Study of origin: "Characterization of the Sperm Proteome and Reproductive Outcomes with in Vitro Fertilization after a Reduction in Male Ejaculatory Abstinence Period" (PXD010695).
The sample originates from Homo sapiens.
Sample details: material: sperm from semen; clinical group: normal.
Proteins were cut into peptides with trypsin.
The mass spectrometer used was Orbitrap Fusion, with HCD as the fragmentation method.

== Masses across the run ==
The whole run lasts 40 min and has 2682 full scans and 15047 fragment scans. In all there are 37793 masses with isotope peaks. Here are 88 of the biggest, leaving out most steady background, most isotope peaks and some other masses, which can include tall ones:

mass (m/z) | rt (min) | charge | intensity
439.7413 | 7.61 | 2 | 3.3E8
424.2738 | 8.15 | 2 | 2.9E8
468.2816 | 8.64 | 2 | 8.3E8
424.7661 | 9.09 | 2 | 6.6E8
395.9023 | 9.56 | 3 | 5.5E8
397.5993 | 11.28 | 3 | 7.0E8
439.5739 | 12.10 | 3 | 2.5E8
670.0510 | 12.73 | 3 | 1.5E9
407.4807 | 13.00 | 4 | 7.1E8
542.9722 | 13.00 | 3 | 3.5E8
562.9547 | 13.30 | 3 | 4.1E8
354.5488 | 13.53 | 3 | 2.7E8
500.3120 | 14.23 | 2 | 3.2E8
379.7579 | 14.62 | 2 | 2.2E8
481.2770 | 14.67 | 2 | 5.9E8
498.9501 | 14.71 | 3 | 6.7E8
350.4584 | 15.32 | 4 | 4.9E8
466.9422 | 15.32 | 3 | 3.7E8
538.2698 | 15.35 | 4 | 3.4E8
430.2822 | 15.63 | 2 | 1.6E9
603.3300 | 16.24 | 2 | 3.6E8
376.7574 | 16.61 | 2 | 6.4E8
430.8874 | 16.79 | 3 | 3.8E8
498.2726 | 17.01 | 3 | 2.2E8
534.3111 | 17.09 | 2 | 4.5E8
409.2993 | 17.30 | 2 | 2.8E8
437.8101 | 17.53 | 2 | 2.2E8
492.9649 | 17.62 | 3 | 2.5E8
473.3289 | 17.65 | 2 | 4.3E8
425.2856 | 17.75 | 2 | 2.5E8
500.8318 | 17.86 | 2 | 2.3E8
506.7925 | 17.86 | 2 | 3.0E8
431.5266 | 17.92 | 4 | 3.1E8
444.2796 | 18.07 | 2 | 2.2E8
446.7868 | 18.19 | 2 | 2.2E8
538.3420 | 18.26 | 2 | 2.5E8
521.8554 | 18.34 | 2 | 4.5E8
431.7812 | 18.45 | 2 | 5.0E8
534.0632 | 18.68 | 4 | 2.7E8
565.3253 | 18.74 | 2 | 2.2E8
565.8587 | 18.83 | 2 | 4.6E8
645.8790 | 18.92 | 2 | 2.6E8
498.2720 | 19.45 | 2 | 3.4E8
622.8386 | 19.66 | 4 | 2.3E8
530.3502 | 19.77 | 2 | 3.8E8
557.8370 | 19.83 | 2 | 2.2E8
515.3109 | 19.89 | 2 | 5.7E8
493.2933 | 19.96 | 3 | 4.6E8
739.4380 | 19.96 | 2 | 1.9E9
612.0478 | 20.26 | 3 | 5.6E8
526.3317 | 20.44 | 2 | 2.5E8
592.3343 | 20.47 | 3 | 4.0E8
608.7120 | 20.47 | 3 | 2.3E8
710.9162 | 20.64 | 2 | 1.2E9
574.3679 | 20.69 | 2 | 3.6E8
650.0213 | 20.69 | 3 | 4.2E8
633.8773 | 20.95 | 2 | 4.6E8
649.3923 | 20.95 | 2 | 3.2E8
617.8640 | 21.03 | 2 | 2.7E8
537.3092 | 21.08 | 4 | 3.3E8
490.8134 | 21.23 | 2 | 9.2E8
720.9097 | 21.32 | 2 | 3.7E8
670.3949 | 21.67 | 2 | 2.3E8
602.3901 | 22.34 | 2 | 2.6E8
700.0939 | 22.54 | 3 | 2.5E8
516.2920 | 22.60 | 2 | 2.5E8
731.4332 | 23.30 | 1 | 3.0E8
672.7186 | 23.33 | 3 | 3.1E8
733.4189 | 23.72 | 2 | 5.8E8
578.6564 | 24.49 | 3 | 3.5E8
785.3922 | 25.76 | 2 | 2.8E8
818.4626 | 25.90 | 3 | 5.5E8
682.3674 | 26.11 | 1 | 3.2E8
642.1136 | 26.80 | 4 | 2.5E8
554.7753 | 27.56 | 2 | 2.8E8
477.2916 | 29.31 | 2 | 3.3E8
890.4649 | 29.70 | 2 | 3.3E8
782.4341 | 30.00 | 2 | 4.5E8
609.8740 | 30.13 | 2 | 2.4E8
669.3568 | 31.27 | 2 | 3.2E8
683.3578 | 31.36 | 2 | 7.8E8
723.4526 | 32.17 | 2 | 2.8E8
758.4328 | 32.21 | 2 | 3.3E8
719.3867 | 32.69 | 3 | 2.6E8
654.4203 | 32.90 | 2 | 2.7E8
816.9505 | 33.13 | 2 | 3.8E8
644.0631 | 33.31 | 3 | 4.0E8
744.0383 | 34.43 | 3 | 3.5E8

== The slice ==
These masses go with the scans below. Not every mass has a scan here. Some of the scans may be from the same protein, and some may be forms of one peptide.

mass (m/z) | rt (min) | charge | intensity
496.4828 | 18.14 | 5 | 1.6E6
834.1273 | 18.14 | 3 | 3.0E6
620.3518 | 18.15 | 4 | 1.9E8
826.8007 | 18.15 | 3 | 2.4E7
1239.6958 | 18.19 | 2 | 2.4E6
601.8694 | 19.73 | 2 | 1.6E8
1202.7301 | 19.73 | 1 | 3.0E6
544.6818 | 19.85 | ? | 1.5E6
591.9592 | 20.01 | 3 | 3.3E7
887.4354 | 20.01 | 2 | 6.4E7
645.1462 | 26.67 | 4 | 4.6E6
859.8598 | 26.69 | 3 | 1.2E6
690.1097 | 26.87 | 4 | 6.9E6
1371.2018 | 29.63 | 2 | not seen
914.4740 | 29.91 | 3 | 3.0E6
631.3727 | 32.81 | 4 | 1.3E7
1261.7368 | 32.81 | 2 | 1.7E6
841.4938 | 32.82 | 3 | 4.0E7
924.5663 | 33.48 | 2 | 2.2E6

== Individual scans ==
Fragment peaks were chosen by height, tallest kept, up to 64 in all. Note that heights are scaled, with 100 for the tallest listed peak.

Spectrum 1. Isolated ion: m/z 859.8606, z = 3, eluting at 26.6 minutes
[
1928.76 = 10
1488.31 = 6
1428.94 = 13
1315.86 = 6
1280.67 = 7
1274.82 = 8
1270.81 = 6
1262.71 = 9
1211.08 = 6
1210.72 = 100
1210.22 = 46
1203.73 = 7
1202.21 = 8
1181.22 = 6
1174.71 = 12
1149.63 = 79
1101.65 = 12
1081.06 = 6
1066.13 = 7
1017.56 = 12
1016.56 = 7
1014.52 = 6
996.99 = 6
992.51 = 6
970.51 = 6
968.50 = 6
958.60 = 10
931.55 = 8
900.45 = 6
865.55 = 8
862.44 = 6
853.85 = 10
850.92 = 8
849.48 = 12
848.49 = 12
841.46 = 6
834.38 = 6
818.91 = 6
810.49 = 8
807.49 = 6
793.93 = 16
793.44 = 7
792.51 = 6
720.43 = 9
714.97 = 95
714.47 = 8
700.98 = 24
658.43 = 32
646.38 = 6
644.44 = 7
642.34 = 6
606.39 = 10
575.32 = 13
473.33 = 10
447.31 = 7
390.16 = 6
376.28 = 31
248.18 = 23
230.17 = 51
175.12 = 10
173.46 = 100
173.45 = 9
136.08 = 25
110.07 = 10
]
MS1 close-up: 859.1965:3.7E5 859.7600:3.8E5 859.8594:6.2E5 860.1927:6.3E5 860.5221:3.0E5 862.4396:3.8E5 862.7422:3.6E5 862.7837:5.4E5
Interpretation: (+229.16)-K(+229.16)ELEK(+229.16)IPGFQC(+57.02)LAK(+229.16)
Conf.: 99%
Other contenders: none in contention
Explained peaks: 376.28 is y1 +K(+229.16); 447.31 is y2 +A; 720.43 is y4 +C(+57.02)L; 848.49 is y5 +Q; 1149.63 is y8 +PGF; 575.32 is y8²⁺; 1262.71 is y9 +I; 810.49 is y10²⁺ +K(+229.16); 931.55 is y12²⁺ +LE; 958.60 is b4; 1315.86 is b5 +K(+229.16); 658.43 is b5²⁺; 1428.94 is b6 +I; 714.97 is b6²⁺; 865.55 is b9²⁺ +PGF; 1066.13 is b12²⁺ +QC(+57.02)L; 1101.65 is b13²⁺ +A; 853.85 is parent-H2O³⁺; 230.17 is tag ion

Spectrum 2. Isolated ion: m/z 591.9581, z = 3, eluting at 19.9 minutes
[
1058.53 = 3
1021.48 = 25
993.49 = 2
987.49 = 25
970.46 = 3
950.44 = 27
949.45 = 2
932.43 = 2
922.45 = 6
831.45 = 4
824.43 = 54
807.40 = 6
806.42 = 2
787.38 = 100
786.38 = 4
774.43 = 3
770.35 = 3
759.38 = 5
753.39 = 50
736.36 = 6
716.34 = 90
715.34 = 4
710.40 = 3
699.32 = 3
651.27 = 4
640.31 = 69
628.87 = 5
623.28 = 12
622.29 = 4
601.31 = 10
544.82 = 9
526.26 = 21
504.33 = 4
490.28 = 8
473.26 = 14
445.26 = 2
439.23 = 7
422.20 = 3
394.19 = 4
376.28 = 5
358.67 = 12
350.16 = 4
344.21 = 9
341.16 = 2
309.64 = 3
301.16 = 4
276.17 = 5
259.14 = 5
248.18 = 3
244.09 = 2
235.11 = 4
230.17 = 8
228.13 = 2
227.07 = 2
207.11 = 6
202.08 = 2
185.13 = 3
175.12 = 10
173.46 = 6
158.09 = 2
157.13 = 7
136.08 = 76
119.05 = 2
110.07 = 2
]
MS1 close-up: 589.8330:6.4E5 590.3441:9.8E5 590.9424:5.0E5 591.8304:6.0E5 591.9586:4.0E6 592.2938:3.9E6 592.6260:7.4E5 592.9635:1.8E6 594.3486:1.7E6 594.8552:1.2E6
Interpretation: (+229.16)-NEQDAYAINSYTR
Conf.: 99%
Other contenders: none in contention
Explained peaks: 175.12 is y1 +R; 276.17 is y2 +T; 439.23 is y3 +Y; 526.26 is y4 +S; 640.31 is y5 +N; 753.39 is y6 +I; 824.43 is y7 +A; 987.49 is y8 +Y; 1058.53 is y9 +A; 344.21 is b1 +(+229.16)-N; 473.26 is b2 +E; 601.31 is b3 +Q; 716.34 is b4 +D; 787.38 is b5 +A; 950.44 is b6 +Y; 1021.48 is b7 +A; 158.09 is y1-NH3; 259.14 is y2-NH3; 422.20 is y3-NH3; 622.29 is y5-H2O; 623.28 is y5-NH3; 736.36 is y6-NH3; 806.42 is y7-H2O; 807.40 is y7-NH3; 970.46 is y8-NH3; 699.32 is b4-NH3; 770.35 is b5-NH3; 932.43 is b6-H2O; 445.26 is a2; 759.38 is a5; 922.45 is a6; 993.49 is a7; 157.13 is AI-CO internal; 185.13 is AI internal; 202.08 is NS internal; 207.11 is AY-CO internal; 228.13 is IN internal; 235.11 is AY internal; 244.09 is QD internal; 136.08 is immonium Y; 230.17 is tag ion

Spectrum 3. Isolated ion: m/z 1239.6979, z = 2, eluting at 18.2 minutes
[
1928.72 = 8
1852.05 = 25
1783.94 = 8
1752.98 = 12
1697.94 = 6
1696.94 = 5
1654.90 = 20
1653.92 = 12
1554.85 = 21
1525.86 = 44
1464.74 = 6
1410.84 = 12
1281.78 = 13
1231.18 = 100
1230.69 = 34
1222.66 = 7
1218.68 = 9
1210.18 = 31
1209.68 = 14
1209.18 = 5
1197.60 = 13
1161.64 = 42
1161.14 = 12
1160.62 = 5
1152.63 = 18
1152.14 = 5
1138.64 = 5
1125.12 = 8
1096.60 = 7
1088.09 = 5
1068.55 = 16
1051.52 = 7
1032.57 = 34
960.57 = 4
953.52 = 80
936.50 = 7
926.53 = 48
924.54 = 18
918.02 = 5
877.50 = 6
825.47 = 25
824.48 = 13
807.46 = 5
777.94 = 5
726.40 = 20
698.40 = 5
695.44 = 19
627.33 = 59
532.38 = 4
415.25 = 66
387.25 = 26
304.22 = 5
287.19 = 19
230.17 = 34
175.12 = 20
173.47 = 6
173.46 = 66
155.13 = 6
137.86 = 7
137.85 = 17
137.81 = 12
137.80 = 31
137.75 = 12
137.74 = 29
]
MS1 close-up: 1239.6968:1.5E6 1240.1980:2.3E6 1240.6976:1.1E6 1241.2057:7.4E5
Interpretation: (+229.16)-GQPDVVVK(+229.16)EDEEYK(+229.16)R
Conf.: 99%
Other contenders: none in contention
Explained peaks: 175.12 is y1 +R; 532.38 is y2 +K(+229.16); 695.44 is y3 +Y; 824.48 is y4 +E; 953.52 is y5 +E; 1068.55 is y6 +D; 1197.60 is y7 +E; 1554.85 is y8 +K(+229.16); 777.94 is y8²⁺; 1653.92 is y9 +V; 1752.98 is y10 +V; 1852.05 is y11 +V; 926.53 is y11²⁺; 1032.57 is y13²⁺ +PD; 1096.60 is y14²⁺ +Q; 287.19 is b1 +(+229.16)-G; 415.25 is b2 +Q; 627.33 is b4 +PD; 726.40 is b5 +V; 825.47 is b6 +V; 924.54 is b7 +V; 1281.78 is b8 +K(+229.16); 1410.84 is b9 +E; 1525.86 is b10 +D; 1654.90 is b11 +E; 1783.94 is b12 +E; 1152.63 is b14²⁺ +YK(+229.16); 936.50 is y5-NH3; 1051.52 is y6-NH3; 918.02 is y11-NH3²⁺; 1088.09 is y14-NH3²⁺; 807.46 is b6-H2O; 387.25 is a2; 698.40 is a5; 1230.69 is parent-H2O²⁺; 1231.18 is parent-NH3²⁺; 230.17 is tag ion

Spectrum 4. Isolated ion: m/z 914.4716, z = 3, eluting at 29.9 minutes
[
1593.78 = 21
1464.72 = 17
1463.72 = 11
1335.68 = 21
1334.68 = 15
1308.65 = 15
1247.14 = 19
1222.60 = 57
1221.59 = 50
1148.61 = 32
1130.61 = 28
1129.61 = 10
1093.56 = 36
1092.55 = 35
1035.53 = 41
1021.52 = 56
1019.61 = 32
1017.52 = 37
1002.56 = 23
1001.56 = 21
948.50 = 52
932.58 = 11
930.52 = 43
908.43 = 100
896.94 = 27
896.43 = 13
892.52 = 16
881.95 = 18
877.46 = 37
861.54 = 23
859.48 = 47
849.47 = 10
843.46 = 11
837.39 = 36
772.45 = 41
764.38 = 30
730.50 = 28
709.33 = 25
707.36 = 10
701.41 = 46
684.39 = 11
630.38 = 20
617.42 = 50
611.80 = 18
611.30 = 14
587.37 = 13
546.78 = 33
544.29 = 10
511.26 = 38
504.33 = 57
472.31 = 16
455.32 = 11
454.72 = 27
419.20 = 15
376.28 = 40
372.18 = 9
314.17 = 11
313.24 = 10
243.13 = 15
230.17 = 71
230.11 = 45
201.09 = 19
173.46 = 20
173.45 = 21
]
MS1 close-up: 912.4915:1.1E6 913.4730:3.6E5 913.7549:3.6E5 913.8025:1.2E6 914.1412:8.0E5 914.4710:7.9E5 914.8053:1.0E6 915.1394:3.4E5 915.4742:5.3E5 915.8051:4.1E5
Interpretation: (+229.16)-QGEYGLASIC(+57.02)N(+0.98)GGGGASAMLIQK(+229.16)
Conf.: 80%
Other contenders: none in contention
Explained peaks: 376.28 is y1 +K(+229.16); 504.33 is y2 +Q; 617.42 is y3 +I; 730.50 is y4 +L; 861.54 is y5 +M; 932.58 is y6 +A; 1019.61 is y7 +S; 544.29 is b3 +(+229.16)-QGE; 707.36 is b4 +Y; 764.38 is b5 +G; 877.46 is b6 +L; 948.50 is b7 +A; 1035.53 is b8 +S; 1148.61 is b9 +I; 1308.65 is b10 +C(+57.02); 1017.52 is b8-H2O; 1130.61 is b9-H2O; 849.47 is a6; 230.11 is ASA internal; 230.17 is tag ion

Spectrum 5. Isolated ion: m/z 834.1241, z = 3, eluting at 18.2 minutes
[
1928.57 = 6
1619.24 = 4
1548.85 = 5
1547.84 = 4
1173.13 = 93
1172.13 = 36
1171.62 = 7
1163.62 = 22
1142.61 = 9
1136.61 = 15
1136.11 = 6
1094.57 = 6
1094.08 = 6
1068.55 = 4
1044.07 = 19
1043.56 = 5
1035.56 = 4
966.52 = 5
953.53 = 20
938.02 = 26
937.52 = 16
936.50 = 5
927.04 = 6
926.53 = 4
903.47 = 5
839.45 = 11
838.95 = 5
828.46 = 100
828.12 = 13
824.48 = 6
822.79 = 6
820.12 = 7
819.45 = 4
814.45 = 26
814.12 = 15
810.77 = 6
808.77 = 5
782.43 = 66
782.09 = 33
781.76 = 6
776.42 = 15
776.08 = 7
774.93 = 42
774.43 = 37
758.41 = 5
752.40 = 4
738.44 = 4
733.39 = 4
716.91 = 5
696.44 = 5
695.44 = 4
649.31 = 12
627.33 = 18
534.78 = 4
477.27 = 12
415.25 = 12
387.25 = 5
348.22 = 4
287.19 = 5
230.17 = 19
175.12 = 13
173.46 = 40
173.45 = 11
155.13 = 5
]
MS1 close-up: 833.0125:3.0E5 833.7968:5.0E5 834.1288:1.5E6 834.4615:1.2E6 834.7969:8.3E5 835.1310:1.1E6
Relative to scan 3, this peptide measures about 21.97 Da heavier. Recurring here: that scan's b1, b2, b4, y1, y3, y4, y5 and y6. Moved by the same mass, divided by the ion's charge: scan 3's b10 to 1547.84, b14²⁺ to 1163.62, y11²⁺ to 937.52, y13²⁺ to 1043.56.
Interpretation: (+229.16)-GQPDVVVK(+229.16)EDEEYK(+229.16)R with a sodium ion in place of a proton (+21.982 Da); the site is not settled
Conf.: 90%
Other contenders: none in contention
Explained peaks: 175.12 is y1 +R; 695.44 is y3 +YK(+229.16); 348.22 is y3²⁺; 824.48 is y4 +E; 953.53 is y5 +E; 477.27 is y5²⁺; 1068.55 is y6 +D; 534.78 is y6²⁺; 937.52 is y11²⁺; 1043.56 is y13²⁺ +PD; 287.19 is b1 +(+229.16)-G; 415.25 is b2 +Q; 627.33 is b4 +PD; 716.91 is b9²⁺; 1547.84 is b10 +D; 774.43 is b10²⁺; 838.95 is b11²⁺ +E; 903.47 is b12²⁺ +E; 1163.62 is b14²⁺ +YK(+229.16); 936.50 is y5-NH3; 387.25 is a2; 828.12 is parent-H2O³⁺; 828.46 is parent-NH3³⁺; 230.17 is tag ion; 774.93 is b10²⁺+i; 938.02 is y11²⁺+i; 1548.85 is b10+i

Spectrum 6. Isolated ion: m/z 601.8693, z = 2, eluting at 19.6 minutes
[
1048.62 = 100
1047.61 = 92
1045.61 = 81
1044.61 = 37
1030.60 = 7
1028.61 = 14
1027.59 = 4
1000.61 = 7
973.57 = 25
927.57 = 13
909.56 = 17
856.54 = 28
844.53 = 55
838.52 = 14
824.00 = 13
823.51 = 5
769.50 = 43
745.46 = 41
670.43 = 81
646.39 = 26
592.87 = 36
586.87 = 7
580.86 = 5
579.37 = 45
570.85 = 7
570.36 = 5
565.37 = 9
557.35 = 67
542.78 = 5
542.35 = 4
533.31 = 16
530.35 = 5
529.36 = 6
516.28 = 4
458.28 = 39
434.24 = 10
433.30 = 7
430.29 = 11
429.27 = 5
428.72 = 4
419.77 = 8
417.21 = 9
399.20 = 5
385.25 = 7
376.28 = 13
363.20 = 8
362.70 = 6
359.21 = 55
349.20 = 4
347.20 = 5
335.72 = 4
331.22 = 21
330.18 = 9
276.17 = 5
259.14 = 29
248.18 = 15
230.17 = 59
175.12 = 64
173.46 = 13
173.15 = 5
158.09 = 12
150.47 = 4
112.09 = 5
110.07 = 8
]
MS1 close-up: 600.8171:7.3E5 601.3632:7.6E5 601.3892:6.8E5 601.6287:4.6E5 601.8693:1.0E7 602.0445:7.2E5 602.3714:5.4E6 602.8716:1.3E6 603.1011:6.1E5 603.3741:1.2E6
Interpretation: (+229.16)-EVVIVSATR
Conf.: 99%
Other contenders: none in contention
Explained peaks: 175.12 is y1 +R; 276.17 is y2 +T; 347.20 is y3 +A; 434.24 is y4 +S; 533.31 is y5 +V; 646.39 is y6 +I; 745.46 is y7 +V; 844.53 is y8 +V; 359.21 is b1 +(+229.16)-E; 458.28 is b2 +V; 557.35 is b3 +V; 670.43 is b4 +I; 769.50 is b5 +V; 856.54 is b6 +S; 927.57 is b7 +A; 1028.61 is b8 +T; 158.09 is y1-NH3; 259.14 is y2-NH3; 330.18 is y3-NH3; 417.21 is y4-NH3; 516.28 is y5-NH3; 838.52 is b6-H2O; 909.56 is b7-H2O; 331.22 is a1; 430.29 is a2; 529.36 is a3; 592.87 is parent-H2O²⁺; 112.09 is immonium R-NH3; 230.17 is tag ion

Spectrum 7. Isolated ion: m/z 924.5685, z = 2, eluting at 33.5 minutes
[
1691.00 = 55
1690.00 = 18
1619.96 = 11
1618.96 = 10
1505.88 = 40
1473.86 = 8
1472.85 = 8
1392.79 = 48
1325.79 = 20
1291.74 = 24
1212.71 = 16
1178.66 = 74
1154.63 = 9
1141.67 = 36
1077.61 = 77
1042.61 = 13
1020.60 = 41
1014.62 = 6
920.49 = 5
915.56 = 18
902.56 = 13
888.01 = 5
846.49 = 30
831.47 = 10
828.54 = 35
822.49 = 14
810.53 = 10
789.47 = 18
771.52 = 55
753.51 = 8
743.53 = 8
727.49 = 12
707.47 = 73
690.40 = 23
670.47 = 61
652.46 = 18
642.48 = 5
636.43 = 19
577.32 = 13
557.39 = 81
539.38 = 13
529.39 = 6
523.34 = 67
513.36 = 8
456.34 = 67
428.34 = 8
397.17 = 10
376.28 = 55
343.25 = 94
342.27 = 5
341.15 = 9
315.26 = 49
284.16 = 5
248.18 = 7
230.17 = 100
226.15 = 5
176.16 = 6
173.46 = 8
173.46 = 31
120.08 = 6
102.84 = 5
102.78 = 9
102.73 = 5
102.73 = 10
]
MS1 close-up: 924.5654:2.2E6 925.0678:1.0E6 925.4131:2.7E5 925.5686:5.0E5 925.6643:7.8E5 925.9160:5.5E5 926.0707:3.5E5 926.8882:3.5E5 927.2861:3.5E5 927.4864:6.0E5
Interpretation: (+229.16)-IITLTGPTN(+0.98)AIFK(+229.16)
Conf.: 99%
Other contenders: none in contention
Explained peaks: 376.28 is y1 +K(+229.16); 523.34 is y2 +F; 636.43 is y3 +I; 707.47 is y4 +A; 822.49 is y5 +N(+0.98); 1020.60 is y7 +PT; 1077.61 is y8 +G; 1178.66 is y9 +T; 1291.74 is y10 +L; 1392.79 is y11 +T; 1505.88 is y12 +I; 343.25 is b1 +(+229.16)-I; 456.34 is b2 +I; 557.39 is b3 +T; 670.47 is b4 +L; 771.52 is b5 +T; 828.54 is b6 +G; 1141.67 is b9 +PTN(+0.98); 1212.71 is b10 +A; 1325.79 is b11 +I; 1472.85 is b12 +F; 539.38 is b3-H2O; 652.46 is b4-H2O; 753.51 is b5-H2O; 810.53 is b6-H2O; 315.26 is a1; 428.34 is a2; 529.39 is a3; 642.48 is a4; 743.53 is a5; 915.56 is parent-H2O²⁺; 120.08 is immonium F; 230.17 is tag ion; 1473.86 is b12+i

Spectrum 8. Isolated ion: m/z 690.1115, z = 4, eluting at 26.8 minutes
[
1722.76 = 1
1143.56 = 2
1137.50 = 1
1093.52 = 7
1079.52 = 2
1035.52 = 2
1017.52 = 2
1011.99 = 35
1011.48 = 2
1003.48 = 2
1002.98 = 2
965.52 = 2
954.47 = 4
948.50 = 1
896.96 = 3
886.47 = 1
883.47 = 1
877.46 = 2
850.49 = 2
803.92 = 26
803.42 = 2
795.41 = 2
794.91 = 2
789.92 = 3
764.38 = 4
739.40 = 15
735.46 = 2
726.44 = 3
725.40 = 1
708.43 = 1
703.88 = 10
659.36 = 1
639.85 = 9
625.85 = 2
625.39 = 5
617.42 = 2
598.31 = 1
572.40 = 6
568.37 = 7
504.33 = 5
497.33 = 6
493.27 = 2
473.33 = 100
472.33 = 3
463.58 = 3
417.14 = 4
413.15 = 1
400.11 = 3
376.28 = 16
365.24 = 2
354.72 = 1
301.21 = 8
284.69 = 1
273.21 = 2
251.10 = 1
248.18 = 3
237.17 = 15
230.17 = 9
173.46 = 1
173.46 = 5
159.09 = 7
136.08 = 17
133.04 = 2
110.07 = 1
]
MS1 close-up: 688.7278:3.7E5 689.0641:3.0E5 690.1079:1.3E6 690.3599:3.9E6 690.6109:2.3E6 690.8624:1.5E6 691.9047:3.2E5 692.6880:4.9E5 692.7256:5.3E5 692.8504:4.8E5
Interpretation: (+229.16)-QGEYGLASIC(+57.02)NGGGGASAM(+15.99)LIQK(+229.16) isolated at M+1
Conf.: 80%
Other contenders: (+229.16)-QGEYGLASIC(+57.02)N(+0.98)GGGGASAM(+15.99)LIQK(+229.16) 5%
Explained peaks (first sequence): 376.28 is y1 +K(+229.16); 504.33 is y2 +Q; 617.42 is y3 +I; 764.38 is b5; 877.46 is b6 +L; 948.50 is b7 +A; 1035.52 is b8 +S; 659.36 is y12-NH3²⁺; 1017.52 is b8-H2O; 133.04 is immonium C(cam); 136.08 is immonium Y; 230.17 is tag ion

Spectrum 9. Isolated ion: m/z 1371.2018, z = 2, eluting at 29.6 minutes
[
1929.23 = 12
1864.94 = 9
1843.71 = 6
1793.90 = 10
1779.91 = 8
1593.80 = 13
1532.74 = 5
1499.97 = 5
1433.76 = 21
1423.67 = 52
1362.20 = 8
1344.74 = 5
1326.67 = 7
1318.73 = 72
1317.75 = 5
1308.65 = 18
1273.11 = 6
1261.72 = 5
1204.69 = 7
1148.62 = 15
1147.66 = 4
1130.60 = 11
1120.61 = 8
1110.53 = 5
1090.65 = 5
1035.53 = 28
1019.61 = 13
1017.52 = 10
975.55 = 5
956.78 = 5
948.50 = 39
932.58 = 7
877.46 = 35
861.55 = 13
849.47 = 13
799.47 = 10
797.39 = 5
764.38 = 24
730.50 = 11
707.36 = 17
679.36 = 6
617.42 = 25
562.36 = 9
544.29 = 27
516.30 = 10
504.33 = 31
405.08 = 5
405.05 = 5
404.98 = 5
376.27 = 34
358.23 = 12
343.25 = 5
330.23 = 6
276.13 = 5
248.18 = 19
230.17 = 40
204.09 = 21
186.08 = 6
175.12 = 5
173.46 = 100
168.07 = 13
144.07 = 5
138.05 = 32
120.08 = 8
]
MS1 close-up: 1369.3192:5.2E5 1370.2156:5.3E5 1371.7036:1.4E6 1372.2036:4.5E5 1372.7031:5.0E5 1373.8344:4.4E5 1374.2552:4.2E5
Interpretation: (+229.16)-QGEYGLASIC(+57.02)N(+0.98)GGGGASAMLIQK(+229.16)
Conf.: 99%
Other contenders: none in contention
Explained peaks: 376.27 is y1 +K(+229.16); 504.33 is y2 +Q; 617.42 is y3 +I; 730.50 is y4 +L; 861.55 is y5 +M; 932.58 is y6 +A; 1019.61 is y7 +S; 1090.65 is y8 +A; 1147.66 is y9 +G; 1204.69 is y10 +G; 1261.72 is y11 +G; 1318.73 is y12 +G; 1433.76 is y13 +N(+0.98); 1593.80 is y14 +C(+57.02); 797.39 is y14²⁺; 1793.90 is y16 +SI; 1864.94 is y17 +A; 358.23 is b1 +(+229.16)-Q; 544.29 is b3 +GE; 707.36 is b4 +Y; 764.38 is b5 +G; 877.46 is b6 +L; 948.50 is b7 +A; 1035.53 is b8 +S; 1148.62 is b9 +I; 1308.65 is b10 +C(+57.02); 1423.67 is b11 +N(+0.98); 1017.52 is b8-H2O; 1130.60 is b9-H2O; 330.23 is a1; 516.30 is a3; 679.36 is a4; 849.47 is a6; 1120.61 is a9; 1362.20 is parent-H2O²⁺; 230.17 is tag ion

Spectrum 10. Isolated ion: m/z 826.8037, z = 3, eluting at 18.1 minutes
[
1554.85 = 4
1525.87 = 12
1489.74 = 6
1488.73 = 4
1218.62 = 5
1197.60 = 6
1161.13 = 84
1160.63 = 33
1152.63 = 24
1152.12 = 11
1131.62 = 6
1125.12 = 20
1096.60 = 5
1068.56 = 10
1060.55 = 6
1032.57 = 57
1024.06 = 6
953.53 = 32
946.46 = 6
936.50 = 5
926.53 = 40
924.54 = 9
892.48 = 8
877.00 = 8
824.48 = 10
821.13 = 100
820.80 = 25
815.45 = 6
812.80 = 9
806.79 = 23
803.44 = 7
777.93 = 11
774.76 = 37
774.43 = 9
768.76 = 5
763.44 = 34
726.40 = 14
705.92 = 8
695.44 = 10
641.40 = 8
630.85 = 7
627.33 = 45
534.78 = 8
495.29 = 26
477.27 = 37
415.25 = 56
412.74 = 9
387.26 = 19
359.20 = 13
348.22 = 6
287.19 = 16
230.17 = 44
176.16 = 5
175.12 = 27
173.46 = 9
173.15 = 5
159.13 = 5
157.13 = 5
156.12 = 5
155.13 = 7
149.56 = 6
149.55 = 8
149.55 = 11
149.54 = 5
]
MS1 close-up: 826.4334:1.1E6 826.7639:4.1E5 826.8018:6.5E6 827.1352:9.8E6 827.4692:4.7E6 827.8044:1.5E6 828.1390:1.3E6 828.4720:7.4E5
Same neutral mass as scan 3, in a different charge state and at about the same time. Recurring here: that scan's y5, y6, y7, y8, y8²⁺, y11²⁺, y13²⁺ and y14²⁺.
Interpretation: (+229.16)-GQPDVVVK(+229.16)EDEEYK(+229.16)R
Conf.: 90%
Other contenders: none in contention
Explained peaks: 175.12 is y1 +R; 695.44 is y3 +YK(+229.16); 348.22 is y3²⁺; 824.48 is y4 +E; 412.74 is y4²⁺; 953.53 is y5 +E; 477.27 is y5²⁺; 1068.56 is y6 +D; 534.78 is y6²⁺; 1197.60 is y7 +E; 1554.85 is y8 +K(+229.16); 777.93 is y8²⁺; 877.00 is y10²⁺ +VV; 926.53 is y11²⁺ +V; 1032.57 is y13²⁺ +PD; 1096.60 is y14²⁺ +Q; 287.19 is b1 +(+229.16)-G; 415.25 is b2 +Q; 627.33 is b4 +PD; 726.40 is b5 +V; 924.54 is b7 +VV; 641.40 is b8²⁺ +K(+229.16); 705.92 is b9²⁺ +E; 1525.87 is b10 +D; 763.44 is b10²⁺; 892.48 is b12²⁺ +EE; 936.50 is y5-NH3; 1024.06 is y13-NH3²⁺; 387.26 is a2; 820.80 is parent-H2O³⁺; 821.13 is parent-NH3³⁺; 230.17 is tag ion

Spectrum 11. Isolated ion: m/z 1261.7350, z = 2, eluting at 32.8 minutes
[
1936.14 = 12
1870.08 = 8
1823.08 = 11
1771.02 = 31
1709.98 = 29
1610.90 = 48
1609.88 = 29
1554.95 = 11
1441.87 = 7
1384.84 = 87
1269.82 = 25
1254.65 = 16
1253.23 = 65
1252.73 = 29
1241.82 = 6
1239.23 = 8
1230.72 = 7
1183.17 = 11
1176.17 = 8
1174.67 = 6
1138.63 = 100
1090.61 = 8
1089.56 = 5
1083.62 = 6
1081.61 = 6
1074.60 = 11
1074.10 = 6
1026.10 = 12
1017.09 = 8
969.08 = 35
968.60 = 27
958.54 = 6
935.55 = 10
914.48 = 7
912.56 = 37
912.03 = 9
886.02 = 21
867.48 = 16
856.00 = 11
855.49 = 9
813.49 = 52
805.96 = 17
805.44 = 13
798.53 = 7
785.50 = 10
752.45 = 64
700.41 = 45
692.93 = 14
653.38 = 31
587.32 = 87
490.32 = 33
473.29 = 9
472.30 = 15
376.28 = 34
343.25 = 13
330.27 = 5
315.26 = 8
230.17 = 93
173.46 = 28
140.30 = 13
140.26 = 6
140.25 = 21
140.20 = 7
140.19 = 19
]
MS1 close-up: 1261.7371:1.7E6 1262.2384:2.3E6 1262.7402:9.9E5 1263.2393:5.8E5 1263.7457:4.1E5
Interpretation: (+229.16)-LEDLIVK(+229.16)DGLTDVYNK(+229.16)
Conf.: 99%
Other contenders: none in contention
Explained peaks: 376.28 is y1 +K(+229.16); 490.32 is y2 +N; 653.38 is y3 +Y; 752.45 is y4 +V; 867.48 is y5 +D; 1081.61 is y7 +LT; 1138.63 is y8 +G; 1610.90 is y10 +K(+229.16)D; 805.96 is y10²⁺; 1709.98 is y11 +V; 855.49 is y11²⁺; 1823.08 is y12 +I; 912.03 is y12²⁺; 1936.14 is y13 +L; 1026.10 is y14²⁺ +D; 1090.61 is y15²⁺ +E; 343.25 is b1 +(+229.16)-L; 472.30 is b2 +E; 587.32 is b3 +D; 700.41 is b4 +L; 813.49 is b5 +I; 912.56 is b6 +V; 1269.82 is b7 +K(+229.16); 1384.84 is b8 +D; 692.93 is b8²⁺; 1441.87 is b9 +G; 1554.95 is b10 +L; 1771.02 is b12 +TD; 886.02 is b12²⁺; 1870.08 is b13 +V; 935.55 is b13²⁺; 1017.09 is b14²⁺ +Y; 1074.10 is b15²⁺ +N; 473.29 is y2-NH3; 315.26 is a1; 785.50 is a5; 1241.82 is a7; 1252.73 is parent-H2O²⁺; 1253.23 is parent-NH3²⁺; 230.17 is tag ion; 856.00 is y11²⁺+i; 1074.60 is b15²⁺+i

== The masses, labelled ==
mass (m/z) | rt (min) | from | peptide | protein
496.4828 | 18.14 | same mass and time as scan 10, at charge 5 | (+229.16)-GQPDVVVK(+229.16)EDEEYK(+229.16)R | ACAT1
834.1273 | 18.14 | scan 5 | (+229.16)-GQPDVVVK(+229.16)EDEEYK(+229.16)R, carrying a sodium ion in place of a proton (+21.982 Da) at an undetermined site | ACAT1
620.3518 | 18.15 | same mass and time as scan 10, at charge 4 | (+229.16)-GQPDVVVK(+229.16)EDEEYK(+229.16)R | ACAT1
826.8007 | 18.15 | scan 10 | (+229.16)-GQPDVVVK(+229.16)EDEEYK(+229.16)R | ACAT1
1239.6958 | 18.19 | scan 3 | (+229.16)-GQPDVVVK(+229.16)EDEEYK(+229.16)R | ACAT1
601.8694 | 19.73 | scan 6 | (+229.16)-EVVIVSATR | ACAT1
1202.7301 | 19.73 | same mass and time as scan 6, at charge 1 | (+229.16)-EVVIVSATR | ACAT1
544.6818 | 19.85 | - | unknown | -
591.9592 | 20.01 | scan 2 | (+229.16)-NEQDAYAINSYTR | ACAT1
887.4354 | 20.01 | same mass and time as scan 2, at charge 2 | (+229.16)-NEQDAYAINSYTR | ACAT1
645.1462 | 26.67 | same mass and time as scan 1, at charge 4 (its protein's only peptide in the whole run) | (+229.16)-K(+229.16)ELEK(+229.16)IPGFQC(+57.02)LAK(+229.16) | RBBP9 (rests on one peptide)
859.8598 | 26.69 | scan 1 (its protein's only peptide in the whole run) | (+229.16)-K(+229.16)ELEK(+229.16)IPGFQC(+57.02)LAK(+229.16) | RBBP9 (rests on one peptide)
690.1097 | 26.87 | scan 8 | (+229.16)-QGEYGLASIC(+57.02)NGGGGASAM(+15.99)LIQK(+229.16) isolated at M+1 (uncertain) | ACAT1
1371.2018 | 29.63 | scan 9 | (+229.16)-QGEYGLASIC(+57.02)N(+0.98)GGGGASAMLIQK(+229.16) | ACAT1
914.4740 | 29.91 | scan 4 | (+229.16)-QGEYGLASIC(+57.02)N(+0.98)GGGGASAMLIQK(+229.16) (uncertain) | ACAT1, if the peptide is right
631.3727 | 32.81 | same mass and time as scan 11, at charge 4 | (+229.16)-LEDLIVK(+229.16)DGLTDVYNK(+229.16) | ACAT1
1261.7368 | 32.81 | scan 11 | (+229.16)-LEDLIVK(+229.16)DGLTDVYNK(+229.16) | ACAT1
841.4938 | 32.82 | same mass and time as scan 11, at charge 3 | (+229.16)-LEDLIVK(+229.16)DGLTDVYNK(+229.16) | ACAT1
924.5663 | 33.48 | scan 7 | (+229.16)-IITLTGPTN(+0.98)AIFK(+229.16) | PCBP1

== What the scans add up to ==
- Scans 2, 3, 5, 6, 8, 9, 10 and 11: 5 peptides of Acetyl-CoA acetyltransferase, mitochondrial (ACAT1, P24752). These scans cover residues 41-49, 175-190, 209-221, 244-258 and 404-426 of its 427 residues. Scan 4 may belong here too.